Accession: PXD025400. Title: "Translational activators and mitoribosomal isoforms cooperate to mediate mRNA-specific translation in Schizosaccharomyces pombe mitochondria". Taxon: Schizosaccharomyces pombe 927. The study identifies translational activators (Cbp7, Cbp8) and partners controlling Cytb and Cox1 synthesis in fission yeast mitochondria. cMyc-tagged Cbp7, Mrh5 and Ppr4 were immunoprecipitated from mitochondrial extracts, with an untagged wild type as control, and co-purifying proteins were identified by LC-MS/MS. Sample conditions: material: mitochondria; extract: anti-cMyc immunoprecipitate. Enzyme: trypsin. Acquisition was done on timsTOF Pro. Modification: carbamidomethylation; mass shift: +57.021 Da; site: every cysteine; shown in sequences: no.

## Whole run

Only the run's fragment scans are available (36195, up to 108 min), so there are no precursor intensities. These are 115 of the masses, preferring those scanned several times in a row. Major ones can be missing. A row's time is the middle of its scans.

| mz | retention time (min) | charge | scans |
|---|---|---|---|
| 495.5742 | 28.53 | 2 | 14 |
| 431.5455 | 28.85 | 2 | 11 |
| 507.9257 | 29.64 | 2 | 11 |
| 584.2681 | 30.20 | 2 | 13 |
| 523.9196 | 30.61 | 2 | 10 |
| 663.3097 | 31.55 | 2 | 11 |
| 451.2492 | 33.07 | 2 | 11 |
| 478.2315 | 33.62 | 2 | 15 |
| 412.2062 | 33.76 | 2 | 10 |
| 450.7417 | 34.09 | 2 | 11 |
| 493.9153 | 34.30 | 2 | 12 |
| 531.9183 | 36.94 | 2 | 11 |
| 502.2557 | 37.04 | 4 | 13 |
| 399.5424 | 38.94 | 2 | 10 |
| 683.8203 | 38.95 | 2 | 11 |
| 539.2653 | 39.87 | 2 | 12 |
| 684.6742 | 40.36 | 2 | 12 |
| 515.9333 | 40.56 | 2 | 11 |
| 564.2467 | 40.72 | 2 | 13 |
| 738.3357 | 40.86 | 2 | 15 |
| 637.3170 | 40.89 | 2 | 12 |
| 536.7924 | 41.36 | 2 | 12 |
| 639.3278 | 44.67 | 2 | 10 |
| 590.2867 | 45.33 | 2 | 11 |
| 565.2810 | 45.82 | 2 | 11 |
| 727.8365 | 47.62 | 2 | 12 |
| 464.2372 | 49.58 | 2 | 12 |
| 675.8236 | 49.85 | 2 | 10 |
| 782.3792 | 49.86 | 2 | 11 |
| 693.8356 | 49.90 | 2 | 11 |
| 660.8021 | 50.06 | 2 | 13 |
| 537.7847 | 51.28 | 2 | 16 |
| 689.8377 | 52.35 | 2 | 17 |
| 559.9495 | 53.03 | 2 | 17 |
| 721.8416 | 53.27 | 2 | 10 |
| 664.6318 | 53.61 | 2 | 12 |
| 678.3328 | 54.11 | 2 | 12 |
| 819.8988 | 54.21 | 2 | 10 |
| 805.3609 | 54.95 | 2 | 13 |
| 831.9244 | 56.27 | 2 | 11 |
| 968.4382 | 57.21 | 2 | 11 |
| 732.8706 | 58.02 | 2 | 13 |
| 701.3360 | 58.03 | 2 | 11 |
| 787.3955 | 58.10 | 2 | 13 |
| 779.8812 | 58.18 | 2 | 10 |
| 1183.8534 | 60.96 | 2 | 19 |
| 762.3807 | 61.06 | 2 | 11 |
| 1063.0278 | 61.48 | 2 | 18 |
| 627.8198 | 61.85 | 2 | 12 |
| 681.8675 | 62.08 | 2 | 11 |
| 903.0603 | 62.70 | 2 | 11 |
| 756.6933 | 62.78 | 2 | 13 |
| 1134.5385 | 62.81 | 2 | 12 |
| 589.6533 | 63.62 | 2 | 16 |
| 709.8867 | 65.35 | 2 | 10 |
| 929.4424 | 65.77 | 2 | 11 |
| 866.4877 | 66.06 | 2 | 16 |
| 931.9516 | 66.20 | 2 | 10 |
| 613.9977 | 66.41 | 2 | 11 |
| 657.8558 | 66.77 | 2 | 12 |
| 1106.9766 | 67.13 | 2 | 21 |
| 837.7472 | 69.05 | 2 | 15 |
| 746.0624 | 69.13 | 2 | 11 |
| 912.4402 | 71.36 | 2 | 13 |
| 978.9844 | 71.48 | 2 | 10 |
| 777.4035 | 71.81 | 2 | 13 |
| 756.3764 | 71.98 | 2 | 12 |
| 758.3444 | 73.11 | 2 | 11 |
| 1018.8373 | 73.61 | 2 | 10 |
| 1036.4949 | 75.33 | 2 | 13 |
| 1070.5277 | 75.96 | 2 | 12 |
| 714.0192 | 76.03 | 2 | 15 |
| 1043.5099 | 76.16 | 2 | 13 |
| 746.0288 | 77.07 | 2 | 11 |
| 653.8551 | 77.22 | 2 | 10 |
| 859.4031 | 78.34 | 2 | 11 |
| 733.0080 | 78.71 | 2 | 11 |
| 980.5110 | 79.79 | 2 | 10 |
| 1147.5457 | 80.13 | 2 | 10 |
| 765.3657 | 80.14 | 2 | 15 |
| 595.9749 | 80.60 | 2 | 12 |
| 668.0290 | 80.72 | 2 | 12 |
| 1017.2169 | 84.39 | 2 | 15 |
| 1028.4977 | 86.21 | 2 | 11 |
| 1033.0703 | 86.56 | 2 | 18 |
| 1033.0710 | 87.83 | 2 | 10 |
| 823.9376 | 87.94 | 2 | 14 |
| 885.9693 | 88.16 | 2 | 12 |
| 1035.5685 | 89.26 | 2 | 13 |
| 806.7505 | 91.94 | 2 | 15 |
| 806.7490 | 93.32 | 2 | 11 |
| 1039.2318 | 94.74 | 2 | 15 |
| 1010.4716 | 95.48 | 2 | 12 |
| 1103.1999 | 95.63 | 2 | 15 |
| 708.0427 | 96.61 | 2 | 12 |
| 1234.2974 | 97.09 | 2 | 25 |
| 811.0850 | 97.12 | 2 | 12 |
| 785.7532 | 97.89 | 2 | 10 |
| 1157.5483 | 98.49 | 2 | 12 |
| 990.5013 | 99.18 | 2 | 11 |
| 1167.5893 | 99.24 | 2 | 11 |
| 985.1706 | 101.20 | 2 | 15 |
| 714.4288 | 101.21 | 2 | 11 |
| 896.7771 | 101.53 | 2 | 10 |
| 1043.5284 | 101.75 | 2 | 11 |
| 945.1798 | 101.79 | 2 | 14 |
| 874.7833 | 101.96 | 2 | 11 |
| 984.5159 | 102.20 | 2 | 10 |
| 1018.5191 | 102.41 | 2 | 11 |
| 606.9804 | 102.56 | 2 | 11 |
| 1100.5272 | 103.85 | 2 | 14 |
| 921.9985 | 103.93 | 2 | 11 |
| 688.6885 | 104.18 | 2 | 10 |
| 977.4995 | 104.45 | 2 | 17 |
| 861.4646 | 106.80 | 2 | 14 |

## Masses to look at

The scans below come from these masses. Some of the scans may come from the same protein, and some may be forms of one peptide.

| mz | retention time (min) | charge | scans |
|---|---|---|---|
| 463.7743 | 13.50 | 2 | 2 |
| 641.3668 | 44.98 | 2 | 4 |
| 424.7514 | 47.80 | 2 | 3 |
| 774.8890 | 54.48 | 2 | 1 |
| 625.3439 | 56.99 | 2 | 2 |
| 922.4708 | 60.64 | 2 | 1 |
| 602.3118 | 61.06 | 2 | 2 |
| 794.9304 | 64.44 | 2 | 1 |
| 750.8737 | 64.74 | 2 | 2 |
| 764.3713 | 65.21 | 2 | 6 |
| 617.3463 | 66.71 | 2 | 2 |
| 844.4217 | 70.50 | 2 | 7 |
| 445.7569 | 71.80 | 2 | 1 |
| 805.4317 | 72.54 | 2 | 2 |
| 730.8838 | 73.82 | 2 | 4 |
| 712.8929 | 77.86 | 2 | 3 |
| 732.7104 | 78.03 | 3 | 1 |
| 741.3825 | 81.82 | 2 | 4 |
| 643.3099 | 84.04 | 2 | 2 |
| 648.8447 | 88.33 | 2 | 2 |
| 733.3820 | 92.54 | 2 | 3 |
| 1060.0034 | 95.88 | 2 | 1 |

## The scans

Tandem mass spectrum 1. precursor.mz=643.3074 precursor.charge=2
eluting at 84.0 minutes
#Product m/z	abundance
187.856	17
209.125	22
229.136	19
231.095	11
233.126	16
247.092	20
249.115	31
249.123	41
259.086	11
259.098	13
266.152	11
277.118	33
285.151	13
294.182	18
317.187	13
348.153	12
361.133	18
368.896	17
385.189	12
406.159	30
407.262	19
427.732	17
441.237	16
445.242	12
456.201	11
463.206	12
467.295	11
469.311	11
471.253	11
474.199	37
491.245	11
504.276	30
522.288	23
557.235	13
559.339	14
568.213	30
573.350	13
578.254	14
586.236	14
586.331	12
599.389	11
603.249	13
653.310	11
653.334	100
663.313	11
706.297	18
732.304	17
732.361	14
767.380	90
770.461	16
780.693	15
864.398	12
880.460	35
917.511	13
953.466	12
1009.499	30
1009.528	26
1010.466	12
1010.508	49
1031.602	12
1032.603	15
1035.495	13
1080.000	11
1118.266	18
Proposed peptides:
1) FEEINMDLFK: very strong, 99%
Protein: Endoplasmic reticulum chaperone BiP (bip1, P36604)
Assignments: 249.12 [a2] | 277.12 [b2] | 294.18 [y2] | 406.16 [b3] | 407.26 [y3] | 474.20 [int INMD] | 504.28 [y4-H2O] | 522.29 [y4] | 653.33 [y5] | 767.38 [y6] | 880.46 [y7] | 1009.50 [y8]

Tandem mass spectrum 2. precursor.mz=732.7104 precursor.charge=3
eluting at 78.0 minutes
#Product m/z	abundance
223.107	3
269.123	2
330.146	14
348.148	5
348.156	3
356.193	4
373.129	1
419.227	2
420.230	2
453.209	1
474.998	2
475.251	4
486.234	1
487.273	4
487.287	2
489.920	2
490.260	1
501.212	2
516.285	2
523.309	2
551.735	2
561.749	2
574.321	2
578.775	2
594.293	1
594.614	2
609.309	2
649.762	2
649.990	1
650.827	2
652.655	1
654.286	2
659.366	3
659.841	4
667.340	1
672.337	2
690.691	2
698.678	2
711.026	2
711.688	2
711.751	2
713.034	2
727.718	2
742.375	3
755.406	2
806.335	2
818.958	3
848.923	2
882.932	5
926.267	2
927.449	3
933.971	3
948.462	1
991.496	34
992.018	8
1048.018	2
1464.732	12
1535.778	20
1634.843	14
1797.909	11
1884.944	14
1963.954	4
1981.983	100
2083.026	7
Proposed peptides:
1) ITPSYVAFTEDERLVGEAAK: strong, 90%
Protein: Endoplasmic reticulum chaperone BiP (bip1, P36604)
Assignments: 330.15 [int PSY-H2O] | 348.16 [int PSY] | 419.23 [int VAFT] | 475.25 [y5] | 574.32 [y6] | 650.83 [y12-NH3^2] | 933.97 [y17-H2O^2] | 991.50 [y18^2] | 1464.73 [y13] | 1535.78 [y14] | 1634.84 [y15] | 1797.91 [y16] | 1884.94 [y17] | 1963.95 [y18-H2O] | 1981.98 [y18] | 2083.03 [y19]

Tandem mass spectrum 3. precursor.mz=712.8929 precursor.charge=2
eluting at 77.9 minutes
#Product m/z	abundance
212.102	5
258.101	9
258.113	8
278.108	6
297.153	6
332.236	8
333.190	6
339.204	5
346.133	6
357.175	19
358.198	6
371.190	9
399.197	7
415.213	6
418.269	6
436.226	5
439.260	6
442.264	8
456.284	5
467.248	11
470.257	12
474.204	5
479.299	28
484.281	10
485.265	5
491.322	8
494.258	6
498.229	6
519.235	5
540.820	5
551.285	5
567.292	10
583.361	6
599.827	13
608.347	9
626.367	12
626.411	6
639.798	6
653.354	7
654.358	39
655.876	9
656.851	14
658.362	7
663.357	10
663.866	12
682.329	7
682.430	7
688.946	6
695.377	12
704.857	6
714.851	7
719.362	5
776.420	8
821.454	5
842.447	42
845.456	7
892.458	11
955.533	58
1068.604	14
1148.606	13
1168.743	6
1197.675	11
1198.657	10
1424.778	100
Proposed peptides:
1) VQELLESFFGKK: very strong, 99%
Protein: Endoplasmic reticulum chaperone BiP (bip1, P36604)
Assignments: 333.19 [int FGK] | 357.18 [b3] | 371.19 [int QEL] | 442.26 [a4] | 470.26 [b4] | 479.30 [y4] | 484.28 [int QELL] | 485.27 [int ELLE] | 626.37 [y5] | 654.36 [y11-H2O^2] | 663.36 [y11^2] | 695.38 [y6-H2O] | 842.45 [y7] | 955.53 [y8] | 1068.60 [y9] | 1197.68 [y10] | 1424.78 [p]

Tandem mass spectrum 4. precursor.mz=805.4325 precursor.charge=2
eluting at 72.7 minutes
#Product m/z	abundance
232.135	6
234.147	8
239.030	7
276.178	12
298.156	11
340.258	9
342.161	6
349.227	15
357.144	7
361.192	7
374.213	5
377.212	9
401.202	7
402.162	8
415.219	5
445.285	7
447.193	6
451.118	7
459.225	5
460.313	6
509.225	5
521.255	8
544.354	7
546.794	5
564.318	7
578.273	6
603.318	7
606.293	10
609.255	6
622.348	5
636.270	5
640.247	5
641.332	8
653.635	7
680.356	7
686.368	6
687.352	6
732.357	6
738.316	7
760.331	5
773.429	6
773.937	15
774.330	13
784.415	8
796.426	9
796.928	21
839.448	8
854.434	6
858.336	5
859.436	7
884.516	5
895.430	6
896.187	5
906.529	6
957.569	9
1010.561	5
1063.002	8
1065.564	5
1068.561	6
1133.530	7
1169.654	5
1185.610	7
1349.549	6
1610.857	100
Proposed peptides:
1) KFTPEEISAM(ox)ILSK: strong, 90%
Protein: Endoplasmic reticulum chaperone BiP (bip1, P36604)
Assignments: 234.15 [y2] | 349.23 [a3] | 374.21 [y7-H2O^2] | 377.21 [b3] | 460.31 [y4] | 603.32 [b5] | 680.36 [b12-NH3^2] | 732.36 [b6] | 773.43 [p-CH4SO^2] | 796.43 [p-H2O^2] | 796.93 [p-NH3^2] | 1133.53 [b10-NH3]

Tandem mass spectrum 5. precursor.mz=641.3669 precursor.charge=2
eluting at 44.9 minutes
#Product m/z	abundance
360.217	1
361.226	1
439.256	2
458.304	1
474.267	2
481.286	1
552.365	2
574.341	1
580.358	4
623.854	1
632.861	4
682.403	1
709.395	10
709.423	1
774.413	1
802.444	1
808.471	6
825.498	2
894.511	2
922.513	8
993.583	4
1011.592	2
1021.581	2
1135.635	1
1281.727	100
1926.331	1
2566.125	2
Proposed peptides:
1) NRPLVEVNVGGK: very strong, 99%
Protein: Endoplasmic reticulum chaperone BiP (bip1, P36604)
Assignments: 360.22 [y4] | 439.26 [int PLVE] | 474.27 [y5] | 481.29 [b4] | 552.37 [a5] | 580.36 [b5] | 632.86 [p-NH3^2] | 709.40 [b6] | 808.47 [b7] | 922.51 [b8] | 993.58 [y10-H2O] | 1011.59 [y10] | 1021.58 [b9] | 1135.64 [b11] | 1281.73 [p]

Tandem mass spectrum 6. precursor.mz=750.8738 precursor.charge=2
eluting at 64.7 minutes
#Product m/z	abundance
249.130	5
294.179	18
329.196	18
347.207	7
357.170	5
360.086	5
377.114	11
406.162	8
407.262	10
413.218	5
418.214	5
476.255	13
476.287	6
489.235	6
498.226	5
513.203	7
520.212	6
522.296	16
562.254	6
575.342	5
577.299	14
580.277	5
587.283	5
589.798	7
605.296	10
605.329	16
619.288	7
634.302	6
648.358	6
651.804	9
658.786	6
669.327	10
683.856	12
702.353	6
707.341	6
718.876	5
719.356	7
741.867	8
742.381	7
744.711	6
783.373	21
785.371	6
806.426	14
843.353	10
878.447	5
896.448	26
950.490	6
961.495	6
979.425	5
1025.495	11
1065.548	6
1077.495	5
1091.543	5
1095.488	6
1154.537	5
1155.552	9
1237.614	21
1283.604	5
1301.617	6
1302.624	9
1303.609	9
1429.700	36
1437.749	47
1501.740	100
Against scan 1, the neutral mass is about 215.13 Da heavier. Shared peaks include scan 1's y2, y3 and y4.
Proposed peptides:
1) AKFEEINM(ox)DLFK: very strong, 99%
Protein: Endoplasmic reticulum chaperone BiP (bip1, P36604)
Assignments: 294.18 [y2] | 329.20 [b3-H2O] | 347.21 [b3] | 377.11 [int NM(ox)D] | 406.16 [int FEE] | 407.26 [y3] | 476.26 [b4] | 522.30 [y4] | 577.30 [a5] | 587.28 [b5-H2O] | 605.30 [b5] | 605.33 [y5-CH4SO] | 669.33 [y5] | 718.88 [p-CH4SO^2] | 741.87 [p-H2O^2] | 783.37 [y6] | 878.45 [y7-H2O] | 896.45 [y7] | 961.50 [y8-CH4SO] | 1025.50 [y8] | 1154.54 [y9] | 1237.61 [y10-CH4SO] | 1283.60 [y10-H2O] | 1301.62 [y10] | 1302.62 [y10 isotope] | 1429.70 [y11]

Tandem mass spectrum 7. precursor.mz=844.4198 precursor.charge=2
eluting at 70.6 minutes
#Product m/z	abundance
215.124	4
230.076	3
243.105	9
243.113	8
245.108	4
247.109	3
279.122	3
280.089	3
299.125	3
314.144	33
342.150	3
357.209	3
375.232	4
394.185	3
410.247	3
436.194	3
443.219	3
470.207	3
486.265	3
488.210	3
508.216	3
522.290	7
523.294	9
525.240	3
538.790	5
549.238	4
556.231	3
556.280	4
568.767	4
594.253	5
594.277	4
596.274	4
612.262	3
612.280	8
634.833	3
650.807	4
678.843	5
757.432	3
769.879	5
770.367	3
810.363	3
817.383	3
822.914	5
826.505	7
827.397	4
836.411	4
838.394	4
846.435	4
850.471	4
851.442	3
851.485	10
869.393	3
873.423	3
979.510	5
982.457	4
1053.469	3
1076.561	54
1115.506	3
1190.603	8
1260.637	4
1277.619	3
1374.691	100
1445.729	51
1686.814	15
Proposed peptides:
1) NQAPSNPENTIFDIK: very strong, 99%
Protein: Endoplasmic reticulum chaperone BiP (bip1, P36604)
Assignments: 243.11 [b2] | 314.14 [b3] | 357.21 [y3-H2O] | 522.29 [y4] | 538.79 [y9^2] | 594.25 [b6-H2O] | 612.28 [b6] | 678.84 [y12-H2O^2] | 850.47 [y7] | 979.51 [y8] | 1053.47 [b10] | 1076.56 [y9] | 1190.60 [y10] | 1277.62 [y11] | 1374.69 [y12] | 1445.73 [y13]

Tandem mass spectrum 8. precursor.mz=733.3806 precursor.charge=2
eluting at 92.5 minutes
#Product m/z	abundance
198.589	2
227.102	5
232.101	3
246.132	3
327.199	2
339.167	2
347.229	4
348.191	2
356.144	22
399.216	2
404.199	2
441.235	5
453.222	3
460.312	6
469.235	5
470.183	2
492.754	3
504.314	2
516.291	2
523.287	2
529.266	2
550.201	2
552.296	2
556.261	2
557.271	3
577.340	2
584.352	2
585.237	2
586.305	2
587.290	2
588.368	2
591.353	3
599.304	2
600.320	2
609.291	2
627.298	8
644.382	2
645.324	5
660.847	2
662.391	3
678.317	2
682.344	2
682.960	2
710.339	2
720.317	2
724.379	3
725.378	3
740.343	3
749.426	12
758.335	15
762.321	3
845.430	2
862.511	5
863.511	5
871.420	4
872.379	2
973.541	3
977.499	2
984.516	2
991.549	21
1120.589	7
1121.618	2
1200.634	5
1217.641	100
Proposed peptides:
1) FTPEEISAMILSK: very strong, 99%
Protein: Endoplasmic reticulum chaperone BiP (bip1, P36604)
Assignments: 227.10 [int PE] | 347.23 [y3] | 356.14 [int PEE] | 460.31 [y4] | 556.26 [int PEEIS] | 591.35 [y5] | 600.32 [y11-H2O^2] | 627.30 [int PEEISA] | 644.38 [y6-H2O] | 662.39 [y6] | 724.38 [p-H2O^2] | 749.43 [y7] | 862.51 [y8] | 973.54 [y9-H2O] | 991.55 [y9] | 1120.59 [y10] | 1217.64 [y11]

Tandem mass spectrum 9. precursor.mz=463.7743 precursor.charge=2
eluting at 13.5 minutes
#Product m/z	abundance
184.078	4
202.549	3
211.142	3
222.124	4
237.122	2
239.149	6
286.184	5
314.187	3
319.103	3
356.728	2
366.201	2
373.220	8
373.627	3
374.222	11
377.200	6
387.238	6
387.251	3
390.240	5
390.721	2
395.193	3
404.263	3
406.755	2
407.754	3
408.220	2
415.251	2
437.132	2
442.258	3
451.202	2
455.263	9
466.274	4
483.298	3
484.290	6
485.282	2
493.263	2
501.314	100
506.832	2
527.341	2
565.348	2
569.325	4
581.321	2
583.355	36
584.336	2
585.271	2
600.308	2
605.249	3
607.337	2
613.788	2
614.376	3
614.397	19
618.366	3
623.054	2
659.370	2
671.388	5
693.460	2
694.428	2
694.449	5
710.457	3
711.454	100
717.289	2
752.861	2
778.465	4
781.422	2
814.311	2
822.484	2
Proposed peptides:
1) NTPIPTRK: very strong, 99%
Protein: Endoplasmic reticulum chaperone BiP (bip1, P36604)
Assignments: 211.14 [int PI] | 286.18 [y2-NH3] | 387.24 [y3-NH3] | 390.72 [b7^2] | 404.26 [y3] | 406.76 [y7^2] | 408.22 [b4-H2O] | 455.26 [p-NH3^2] | 483.30 [y4-H2O] | 484.29 [y4-NH3] | 501.31 [y4] | 565.35 [int PIPTR] | 614.40 [y5] | 694.43 [y6-NH3] | 711.45 [y6]

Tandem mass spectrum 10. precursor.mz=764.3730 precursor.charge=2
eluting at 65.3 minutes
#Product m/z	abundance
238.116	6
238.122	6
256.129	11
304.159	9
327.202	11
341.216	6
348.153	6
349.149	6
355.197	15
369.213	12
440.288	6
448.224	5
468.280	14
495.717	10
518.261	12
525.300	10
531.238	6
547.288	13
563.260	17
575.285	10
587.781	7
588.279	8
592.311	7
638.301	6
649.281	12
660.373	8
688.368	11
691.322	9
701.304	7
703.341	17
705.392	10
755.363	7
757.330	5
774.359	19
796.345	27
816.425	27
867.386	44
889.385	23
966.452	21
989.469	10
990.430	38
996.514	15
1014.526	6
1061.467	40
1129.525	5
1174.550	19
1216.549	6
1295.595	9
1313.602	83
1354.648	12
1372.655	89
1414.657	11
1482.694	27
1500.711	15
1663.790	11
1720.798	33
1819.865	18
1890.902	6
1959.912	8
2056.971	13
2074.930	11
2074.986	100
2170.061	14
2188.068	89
Against scan 2, this peptide measures about 668.38 Da lighter. Shifted by that mass: scan 2's y13 to 796.35 (y6 here), y14 to 867.39 (y7 here), y15 to 966.45 (y8 here), y16 to 1129.53 (y9 here), y17 to 1216.55 (y10 here).
Proposed peptides:
1) ITPSYVAFTEDER: very strong, 99%
Protein: Endoplasmic reticulum chaperone BiP (bip1, P36604)
Assignments: 304.16 [y2] | 348.15 [int PSY] | 518.26 [int PSYVA] | 649.28 [y5] | 755.36 [p-H2O^2] | 796.35 [y6] | 867.39 [y7] | 966.45 [y8] | 1129.53 [y9] | 1216.55 [y10] | 1295.60 [y11-H2O] | 1313.60 [y11] | 1414.66 [y12]

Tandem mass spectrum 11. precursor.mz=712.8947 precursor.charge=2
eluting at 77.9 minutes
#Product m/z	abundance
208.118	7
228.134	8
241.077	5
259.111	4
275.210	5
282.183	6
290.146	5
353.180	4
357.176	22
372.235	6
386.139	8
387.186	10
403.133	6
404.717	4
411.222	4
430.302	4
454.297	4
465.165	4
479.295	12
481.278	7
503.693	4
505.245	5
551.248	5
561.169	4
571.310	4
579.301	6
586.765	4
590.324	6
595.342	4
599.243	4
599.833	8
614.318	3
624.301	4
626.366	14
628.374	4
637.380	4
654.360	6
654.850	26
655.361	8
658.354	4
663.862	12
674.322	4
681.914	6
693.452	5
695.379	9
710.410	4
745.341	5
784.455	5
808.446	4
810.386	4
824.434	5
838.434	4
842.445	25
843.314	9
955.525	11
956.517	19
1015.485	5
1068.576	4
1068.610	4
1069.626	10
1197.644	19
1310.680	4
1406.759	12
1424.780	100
Same precursor as scan 3 and at about the same time. The peaks in common include scan 3's b3, y4, y5, y7, y8 and y9.
Proposed peptides:
1) VQELLESFFGKK: very strong, 99%
Protein: Endoplasmic reticulum chaperone BiP (bip1, P36604)
Assignments: 228.13 [b2] | 275.21 [y2] | 357.18 [b3] | 479.30 [y4] | 590.32 [y10-H2O^2] | 626.37 [y5] | 654.36 [y11-H2O^2] | 654.85 [y11-NH3^2] | 695.38 [y6-H2O] | 824.43 [y7-H2O] | 842.45 [y7] | 955.53 [y8] | 1068.61 [y9] | 1197.64 [y10] | 1424.78 [p]

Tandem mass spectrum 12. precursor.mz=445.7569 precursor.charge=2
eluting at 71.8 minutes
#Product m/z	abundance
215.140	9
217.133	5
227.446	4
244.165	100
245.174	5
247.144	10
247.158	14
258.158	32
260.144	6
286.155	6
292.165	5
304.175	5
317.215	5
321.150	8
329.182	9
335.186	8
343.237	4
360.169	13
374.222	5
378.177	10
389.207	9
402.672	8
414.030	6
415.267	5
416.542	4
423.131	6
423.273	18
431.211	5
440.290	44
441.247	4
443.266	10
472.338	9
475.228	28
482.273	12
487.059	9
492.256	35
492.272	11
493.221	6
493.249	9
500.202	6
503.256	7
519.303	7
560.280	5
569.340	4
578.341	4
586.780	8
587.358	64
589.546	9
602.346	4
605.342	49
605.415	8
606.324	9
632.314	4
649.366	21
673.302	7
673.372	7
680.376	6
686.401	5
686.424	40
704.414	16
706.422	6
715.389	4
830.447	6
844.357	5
Proposed peptides:
1) GFVFPVPK: very strong, 99%
Protein: Large ribosomal subunit protein uL29m (mrpl4, P87232)
Assignments: 244.17 [y2] | 286.16 [b3-H2O] | 343.24 [y3] | 440.29 [y4] | 443.27 [int VFPV] | 587.36 [y5] | 686.42 [y6]

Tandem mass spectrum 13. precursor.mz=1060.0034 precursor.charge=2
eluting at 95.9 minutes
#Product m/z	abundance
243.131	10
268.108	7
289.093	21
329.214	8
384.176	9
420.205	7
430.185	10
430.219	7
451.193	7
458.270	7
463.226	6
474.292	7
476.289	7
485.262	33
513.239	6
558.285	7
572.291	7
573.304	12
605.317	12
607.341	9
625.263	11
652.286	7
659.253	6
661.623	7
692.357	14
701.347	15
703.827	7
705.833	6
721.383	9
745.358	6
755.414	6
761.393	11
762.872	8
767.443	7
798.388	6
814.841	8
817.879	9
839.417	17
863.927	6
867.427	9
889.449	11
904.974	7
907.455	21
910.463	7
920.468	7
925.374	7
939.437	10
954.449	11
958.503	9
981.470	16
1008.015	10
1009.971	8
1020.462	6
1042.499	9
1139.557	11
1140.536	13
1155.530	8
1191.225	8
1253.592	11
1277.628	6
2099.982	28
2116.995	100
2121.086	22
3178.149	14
Proposed peptides:
1) IEIESFFNGQDFSETLSR: very strong, 99%
Protein: Endoplasmic reticulum chaperone BiP (bip1, P36604)
Assignments: 243.13 [b2] | 458.27 [y4-H2O] | 476.29 [y4] | 485.26 [b4] | 572.29 [b5] | 605.32 [y5] | 692.36 [y6] | 701.35 [b6-H2O] | 817.88 [y14^2] | 839.42 [y7] | 954.45 [y8] | 1020.46 [b9-NH3] | 1253.59 [y11]

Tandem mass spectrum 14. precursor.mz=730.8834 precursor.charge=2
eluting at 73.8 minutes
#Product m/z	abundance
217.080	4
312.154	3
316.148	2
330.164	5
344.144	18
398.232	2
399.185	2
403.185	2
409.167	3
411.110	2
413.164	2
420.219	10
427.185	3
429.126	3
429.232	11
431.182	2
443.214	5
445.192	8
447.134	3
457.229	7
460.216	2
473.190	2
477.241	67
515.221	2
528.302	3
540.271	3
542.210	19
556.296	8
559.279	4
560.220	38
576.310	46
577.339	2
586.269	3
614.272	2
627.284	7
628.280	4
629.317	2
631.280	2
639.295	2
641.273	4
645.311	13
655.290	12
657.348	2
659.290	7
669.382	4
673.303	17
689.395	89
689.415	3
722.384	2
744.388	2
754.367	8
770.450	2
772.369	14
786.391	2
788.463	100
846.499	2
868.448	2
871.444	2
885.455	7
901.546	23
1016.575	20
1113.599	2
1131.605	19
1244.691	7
Proposed peptides:
1) SEIDDIVLVGGSTR: very strong, 99%
Protein: Endoplasmic reticulum chaperone BiP (bip1, P36604)
Assignments: 217.08 [b2] | 312.15 [b3-H2O] | 330.16 [b3] | 344.14 [int IDD] | 420.22 [y4] | 427.19 [b4-H2O] | 443.21 [int DDIV] | 445.19 [b4] | 457.23 [int IDDI] | 460.22 [y5-NH3] | 473.19 [int EIDD] | 477.24 [y5] | 542.21 [b5-H2O] | 559.28 [y6-NH3] | 560.22 [b5] | 576.31 [y6] | 645.31 [a6] | 655.29 [b6-H2O] | 673.30 [b6] | 689.40 [y7] | 754.37 [b7-H2O] | 770.45 [y8-H2O] | 772.37 [b7] | 788.46 [y8] | 885.46 [b8] | 901.55 [y9] | 1016.58 [y10] | 1113.60 [y11-H2O] | 1131.61 [y11] | 1244.69 [y12]

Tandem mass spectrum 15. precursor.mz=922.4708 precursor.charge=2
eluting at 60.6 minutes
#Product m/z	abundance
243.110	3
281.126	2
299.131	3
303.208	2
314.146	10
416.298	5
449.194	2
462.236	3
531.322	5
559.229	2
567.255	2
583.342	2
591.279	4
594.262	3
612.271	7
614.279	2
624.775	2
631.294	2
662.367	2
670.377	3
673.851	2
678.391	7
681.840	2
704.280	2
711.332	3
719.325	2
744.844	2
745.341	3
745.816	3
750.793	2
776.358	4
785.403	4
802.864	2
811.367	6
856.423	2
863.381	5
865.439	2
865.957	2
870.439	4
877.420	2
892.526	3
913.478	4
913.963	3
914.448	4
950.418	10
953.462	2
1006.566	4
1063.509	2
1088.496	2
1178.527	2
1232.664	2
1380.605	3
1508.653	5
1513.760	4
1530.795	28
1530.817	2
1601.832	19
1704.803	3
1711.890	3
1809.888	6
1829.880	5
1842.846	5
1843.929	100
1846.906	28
Relative to scan 7, the neutral mass is about 156.10 Da heavier. Recurring here: scan 7's b2, b3 and b6. Shifted by that mass: scan 7's y4 to 678.39 (y5 here), y7 to 1006.57 (y8 here), y9 to 1232.66 (y10 here), y12 to 1530.80 (y13 here), y13 to 1601.83 (y14 here).
Proposed peptides:
1) NQAPSNPENTIFDIKR: very strong, 99%
Protein: Endoplasmic reticulum chaperone BiP (bip1, P36604)
Assignments: 243.11 [b2] | 303.21 [y2] | 314.15 [b3] | 416.30 [y3] | 531.32 [y4] | 594.26 [b6-H2O] | 612.27 [b6] | 673.85 [y11^2] | 678.39 [y5] | 865.44 [y15^2] | 892.53 [y7] | 913.48 [p-H2O^2] | 913.96 [p-NH3^2] | 1006.57 [y8] | 1232.66 [y10] | 1513.76 [y13-NH3] | 1530.80 [y13] | 1601.83 [y14] | 1711.89 [y15-H2O] | 1843.93 [p]

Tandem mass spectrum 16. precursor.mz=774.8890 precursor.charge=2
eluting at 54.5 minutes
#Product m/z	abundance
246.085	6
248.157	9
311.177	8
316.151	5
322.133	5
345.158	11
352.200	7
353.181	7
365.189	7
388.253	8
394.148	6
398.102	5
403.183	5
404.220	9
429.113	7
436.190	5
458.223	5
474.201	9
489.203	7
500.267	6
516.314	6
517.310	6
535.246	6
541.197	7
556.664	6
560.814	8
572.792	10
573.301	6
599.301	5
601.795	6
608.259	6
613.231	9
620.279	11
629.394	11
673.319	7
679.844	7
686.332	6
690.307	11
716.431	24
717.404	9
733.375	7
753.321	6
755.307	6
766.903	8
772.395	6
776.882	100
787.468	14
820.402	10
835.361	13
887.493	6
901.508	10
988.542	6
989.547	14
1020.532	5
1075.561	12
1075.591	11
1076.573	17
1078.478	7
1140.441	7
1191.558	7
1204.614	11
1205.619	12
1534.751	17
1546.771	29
Proposed peptides:
1) NMVESSNASIQQLK: very strong, 99%
Protein: Uncharacterized calcium-binding protein C800.10c (SPBC800.10c, Q9HGL2)
Assignments: 345.16 [b3] | 388.25 [y3] | 474.20 [b4] | 516.31 [y4] | 629.39 [y5] | 716.43 [y6] | 787.47 [y7] | 901.51 [y8] | 988.54 [y9] | 1075.56 [y10] | 1204.61 [y11] | 1205.62 [y11 isotope]

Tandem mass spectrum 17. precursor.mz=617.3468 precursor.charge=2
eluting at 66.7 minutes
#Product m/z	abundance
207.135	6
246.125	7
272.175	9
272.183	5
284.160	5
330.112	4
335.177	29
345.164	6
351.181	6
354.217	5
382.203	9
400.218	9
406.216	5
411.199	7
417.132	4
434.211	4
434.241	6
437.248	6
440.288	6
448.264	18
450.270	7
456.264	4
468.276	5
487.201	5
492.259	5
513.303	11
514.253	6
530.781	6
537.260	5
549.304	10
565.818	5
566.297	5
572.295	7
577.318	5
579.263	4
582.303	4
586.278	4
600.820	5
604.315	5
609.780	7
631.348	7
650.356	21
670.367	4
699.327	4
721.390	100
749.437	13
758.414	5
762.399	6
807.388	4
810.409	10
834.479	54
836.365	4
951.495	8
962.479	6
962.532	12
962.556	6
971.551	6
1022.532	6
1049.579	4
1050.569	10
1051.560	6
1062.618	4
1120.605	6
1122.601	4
Proposed peptides:
1) LASQIATTLMGK: very strong, 99%
Protein: Large ribosomal subunit protein uL13m (mrpl23, O60118)
Assignments: 335.18 [y3] | 382.20 [b4-H2O] | 400.22 [b4] | 448.26 [y4] | 513.30 [b5] | 549.30 [y5] | 650.36 [y6] | 721.39 [y7] | 834.48 [y8] | 962.53 [y9] | 1049.58 [y10] | 1120.61 [y11]

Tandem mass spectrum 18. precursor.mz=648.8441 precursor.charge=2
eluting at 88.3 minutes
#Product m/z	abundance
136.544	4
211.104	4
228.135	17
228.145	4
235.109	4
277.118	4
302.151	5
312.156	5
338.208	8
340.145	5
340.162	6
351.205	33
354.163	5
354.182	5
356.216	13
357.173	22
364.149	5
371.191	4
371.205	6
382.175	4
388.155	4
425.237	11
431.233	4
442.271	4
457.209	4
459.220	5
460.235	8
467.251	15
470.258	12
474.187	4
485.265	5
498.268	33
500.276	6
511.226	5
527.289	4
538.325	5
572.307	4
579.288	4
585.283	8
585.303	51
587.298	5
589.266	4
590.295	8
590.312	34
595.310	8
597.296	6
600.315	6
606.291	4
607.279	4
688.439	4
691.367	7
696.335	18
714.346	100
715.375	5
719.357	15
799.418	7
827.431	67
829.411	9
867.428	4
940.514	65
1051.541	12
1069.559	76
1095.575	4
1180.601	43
Against scan 3, the neutral mass is about 128.10 Da lighter. The peaks in common include scan 3's b3 and b4. Moved by the same mass: scan 3's y4 to 351.21 (y3 here), y5 to 498.27 (y4 here), y7 to 714.35 (y6 here), y8 to 827.43 (y7 here), y9 to 940.51 (y8 here).
Proposed peptides:
1) VQELLESFFGK: very strong, 99%
Protein: Endoplasmic reticulum chaperone BiP (bip1, P36604)
Assignments: 228.14 [b2] | 235.11 [int SF] | 338.21 [int ELL-H2O] | 340.15 [b3-NH3] | 351.21 [y3] | 356.22 [int ELL] | 357.17 [b3] | 364.15 [int ESF] | 371.19 [int QEL] | 382.18 [int SFF] | 470.26 [b4] | 498.27 [y4] | 585.30 [y5] | 590.31 [y10-H2O^2] | 696.34 [y6-H2O] | 714.35 [y6] | 799.42 [b7] | 827.43 [y7] | 940.51 [y8] | 1051.54 [y9-H2O] | 1069.56 [y9] | 1180.60 [y10-NH3]

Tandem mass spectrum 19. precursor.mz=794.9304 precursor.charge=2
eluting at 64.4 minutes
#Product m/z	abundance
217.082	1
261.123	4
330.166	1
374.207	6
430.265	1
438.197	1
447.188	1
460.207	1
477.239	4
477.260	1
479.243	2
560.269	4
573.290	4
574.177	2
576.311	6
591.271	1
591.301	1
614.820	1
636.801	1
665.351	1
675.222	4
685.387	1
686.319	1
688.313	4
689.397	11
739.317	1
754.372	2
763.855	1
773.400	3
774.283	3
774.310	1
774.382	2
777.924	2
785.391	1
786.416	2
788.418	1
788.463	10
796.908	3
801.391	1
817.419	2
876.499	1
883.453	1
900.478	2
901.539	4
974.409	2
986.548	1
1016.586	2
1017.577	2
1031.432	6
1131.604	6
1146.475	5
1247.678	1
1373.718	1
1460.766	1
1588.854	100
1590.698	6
Against scan 14, this peptide measures about 128.09 Da heavier. Recurring here: that scan's y5, y6, y7, y8, y9, y10 and y11. Moved by the same mass: that scan's b4 to 573.29 (b5 here), b5 to 688.31 (b6 here), b6 to 801.39 (b7 here), b7 to 900.48 (b8 here).
Proposed peptides:
1) KSEIDDIVLVGGSTR: very strong, 99%
Protein: Endoplasmic reticulum chaperone BiP (bip1, P36604)
Assignments: 330.17 [int SEI] | 460.21 [y5-NH3] | 477.24 [y5] | 573.29 [b5] | 576.31 [y6] | 688.31 [b6] | 689.40 [y7] | 786.42 [p-NH3^2] | 788.46 [y8] | 801.39 [b7] | 883.45 [b8-NH3] | 900.48 [b8] | 901.54 [y9] | 1016.59 [y10] | 1131.60 [y11] | 1373.72 [y13] | 1460.77 [y14] | 1588.85 [p]

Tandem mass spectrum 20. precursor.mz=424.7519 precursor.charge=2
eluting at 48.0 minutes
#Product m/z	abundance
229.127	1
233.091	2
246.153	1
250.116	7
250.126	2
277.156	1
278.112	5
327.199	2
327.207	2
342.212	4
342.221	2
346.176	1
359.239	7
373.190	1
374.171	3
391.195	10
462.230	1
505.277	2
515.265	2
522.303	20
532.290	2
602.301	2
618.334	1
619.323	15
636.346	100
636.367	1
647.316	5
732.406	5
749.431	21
Proposed peptides:
1) VINYLAR: very strong, 99%
Protein: Endoplasmic reticulum chaperone BiP (bip1, P36604)
Assignments: 229.13 [y2-NH3] | 246.15 [y2] | 250.12 [int NY-CO] | 277.16 [int YL] | 278.11 [int NY] | 327.20 [b3] | 342.21 [y3-NH3] | 359.24 [y3] | 391.20 [int INY] | 462.23 [int NYLA] | 505.28 [y4-NH3] | 522.30 [y4] | 619.32 [y5-NH3] | 636.35 [y5] | 732.41 [y6-NH3] | 749.43 [y6]

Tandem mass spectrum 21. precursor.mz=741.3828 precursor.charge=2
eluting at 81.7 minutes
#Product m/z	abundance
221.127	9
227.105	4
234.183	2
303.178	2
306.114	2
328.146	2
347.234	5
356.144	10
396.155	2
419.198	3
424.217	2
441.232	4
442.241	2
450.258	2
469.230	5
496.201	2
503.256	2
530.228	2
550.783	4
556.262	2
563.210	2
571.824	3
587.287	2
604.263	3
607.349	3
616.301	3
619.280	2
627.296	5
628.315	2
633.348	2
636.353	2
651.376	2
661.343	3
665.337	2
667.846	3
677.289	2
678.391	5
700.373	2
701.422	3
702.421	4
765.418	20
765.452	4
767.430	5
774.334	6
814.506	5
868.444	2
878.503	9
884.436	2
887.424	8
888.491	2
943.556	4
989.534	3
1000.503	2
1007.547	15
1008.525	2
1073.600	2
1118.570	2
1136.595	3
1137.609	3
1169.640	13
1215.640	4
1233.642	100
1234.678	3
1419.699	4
Relative to scan 8, the neutral mass is about 16.00 Da heavier. Shared peaks include scan 8's y3. Shifted by that mass: scan 8's y5 to 607.35, y6 to 678.39, y7 to 765.42, y8 to 878.50, y9 to 1007.55.
Proposed peptides:
1) FTPEEISAM(ox)ILSK: very strong, 99%
Protein: Endoplasmic reticulum chaperone BiP (bip1, P36604)
Assignments: 221.13 [a2] | 227.11 [int PE] | 306.11 [int SAM(ox)] | 347.23 [y3] | 356.14 [int PEE] | 419.20 [int ISAM(ox)] | 469.23 [int PEEI] | 556.26 [int PEEIS] | 604.26 [b5] | 607.35 [y5] | 627.30 [int PEEISA] | 667.85 [y12^2] | 678.39 [y6] | 701.42 [y7-CH4SO] | 765.42 [y7] | 814.51 [y8-CH4SO] | 878.50 [y8] | 989.53 [y9-H2O] | 1007.55 [y9] | 1118.57 [y10-H2O] | 1136.60 [y10] | 1169.64 [y11-CH4SO] | 1215.64 [y11-H2O] | 1233.64 [y11]

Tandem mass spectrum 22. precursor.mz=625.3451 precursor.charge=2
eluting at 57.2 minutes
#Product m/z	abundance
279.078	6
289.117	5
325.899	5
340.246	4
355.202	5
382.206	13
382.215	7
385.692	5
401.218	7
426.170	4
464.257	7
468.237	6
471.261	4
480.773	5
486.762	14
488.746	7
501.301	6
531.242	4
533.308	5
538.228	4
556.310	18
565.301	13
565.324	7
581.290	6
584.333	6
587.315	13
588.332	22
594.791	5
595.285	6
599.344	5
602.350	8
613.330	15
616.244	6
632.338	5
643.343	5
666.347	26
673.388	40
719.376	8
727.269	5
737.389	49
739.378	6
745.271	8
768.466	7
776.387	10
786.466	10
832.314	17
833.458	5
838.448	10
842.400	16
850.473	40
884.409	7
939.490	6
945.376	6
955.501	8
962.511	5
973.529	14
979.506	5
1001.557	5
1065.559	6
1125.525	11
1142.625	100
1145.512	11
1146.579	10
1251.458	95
Against scan 17, this peptide measures about 16.00 Da heavier. Moved by the same mass: scan 17's y4 to 464.26, y5 to 565.30, y6 to 666.35, y7 to 737.39, y8 to 850.47.
Proposed peptides:
1) LASQIATTLM(ox)GK: very strong, 99%
Protein: Large ribosomal subunit protein uL13m (mrpl23, O60118)
Assignments: 382.21 [b4-H2O] | 464.26 [y4] | 501.30 [y5-CH4SO] | 565.30 [y5] | 584.33 [b6] | 602.35 [y6-CH4SO] | 666.35 [y6] | 673.39 [y7-CH4SO] | 719.38 [y7-H2O] | 737.39 [y7] | 833.46 [y8-NH3] | 850.47 [y8] | 1001.56 [y10-CH4SO] | 1065.56 [y10]

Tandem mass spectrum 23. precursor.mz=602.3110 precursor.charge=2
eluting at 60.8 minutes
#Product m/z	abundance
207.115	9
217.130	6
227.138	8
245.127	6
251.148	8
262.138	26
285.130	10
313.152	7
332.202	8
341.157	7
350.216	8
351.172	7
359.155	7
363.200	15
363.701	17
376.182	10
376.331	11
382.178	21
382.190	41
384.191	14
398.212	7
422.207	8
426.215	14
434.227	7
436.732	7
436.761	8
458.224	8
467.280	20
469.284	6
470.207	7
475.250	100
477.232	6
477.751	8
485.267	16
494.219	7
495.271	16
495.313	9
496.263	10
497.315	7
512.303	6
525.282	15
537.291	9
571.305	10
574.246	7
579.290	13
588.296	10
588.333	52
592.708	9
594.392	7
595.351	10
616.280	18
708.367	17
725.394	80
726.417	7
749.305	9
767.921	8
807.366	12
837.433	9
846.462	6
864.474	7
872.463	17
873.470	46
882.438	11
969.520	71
Proposed peptides:
1) SFPFHIVNDK: very strong, 99%
Protein: Endoplasmic reticulum chaperone BiP (bip1, P36604)
Assignments: 207.12 [a2] | 245.13 [int FP] | 251.15 [int HI] | 262.14 [y2] | 350.22 [int HIV] | 359.16 [y3-NH3] | 363.20 [y6^2] | 376.18 [y3] | 382.19 [int PFH] | 436.73 [y7^2] | 458.22 [y4-NH3] | 475.25 [y4] | 485.27 [y8^2] | 495.27 [int PFHI] | 571.31 [y5-NH3] | 588.30 [a5] | 588.33 [y5] | 616.28 [b5] | 708.37 [y6-NH3] | 725.39 [y6] | 872.46 [y7] | 969.52 [y8]

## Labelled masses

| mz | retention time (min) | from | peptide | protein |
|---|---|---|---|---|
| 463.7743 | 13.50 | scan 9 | NTPIPTRK | bip1 |
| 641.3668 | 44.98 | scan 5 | NRPLVEVNVGGK | bip1 |
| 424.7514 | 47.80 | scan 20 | VINYLAR | bip1 |
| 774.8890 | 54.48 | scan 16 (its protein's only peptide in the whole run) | NMVESSNASIQQLK | SPBC800.10c (rests on one peptide) |
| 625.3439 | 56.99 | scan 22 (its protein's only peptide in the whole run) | LASQIATTLM(ox)GK | mrpl23 (rests on one peptide) |
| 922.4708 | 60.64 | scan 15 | NQAPSNPENTIFDIKR | bip1 |
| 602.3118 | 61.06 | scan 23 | SFPFHIVNDK | bip1 |
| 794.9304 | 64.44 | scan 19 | KSEIDDIVLVGGSTR | bip1 |
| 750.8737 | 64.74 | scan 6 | AKFEEINM(ox)DLFK | bip1 |
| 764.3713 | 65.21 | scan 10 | ITPSYVAFTEDER | bip1 |
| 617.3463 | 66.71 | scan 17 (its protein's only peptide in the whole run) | LASQIATTLMGK | mrpl23 (rests on one peptide) |
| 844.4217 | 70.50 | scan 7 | NQAPSNPENTIFDIK | bip1 |
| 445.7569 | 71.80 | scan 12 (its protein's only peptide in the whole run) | GFVFPVPK | mrpl4 (rests on one peptide) |
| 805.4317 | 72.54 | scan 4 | KFTPEEISAM(ox)ILSK | bip1 |
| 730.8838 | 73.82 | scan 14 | SEIDDIVLVGGSTR | bip1 |
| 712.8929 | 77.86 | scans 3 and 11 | VQELLESFFGKK | bip1 |
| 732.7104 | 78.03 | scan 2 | ITPSYVAFTEDERLVGEAAK | bip1 |
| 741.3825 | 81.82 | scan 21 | FTPEEISAM(ox)ILSK | bip1 |
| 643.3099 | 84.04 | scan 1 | FEEINMDLFK | bip1 |
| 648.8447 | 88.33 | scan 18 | VQELLESFFGK | bip1 |
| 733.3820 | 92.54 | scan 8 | FTPEEISAMILSK | bip1 |
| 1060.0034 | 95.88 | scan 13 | IEIESFFNGQDFSETLSR | bip1 |

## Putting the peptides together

- Scans 1, 2, 3, 4, 5, 6, 7, 8, 9, 10, 11, 13, 14, 15, 18, 19, 20, 21 and 23: 17 peptides of Endoplasmic reticulum chaperone BiP (bip1, P36604). These scans cover residues 68-103, 120-141, 144-157, 267-273, 312-341, 358-372, 376-387 and 444-451 of its 663 residues.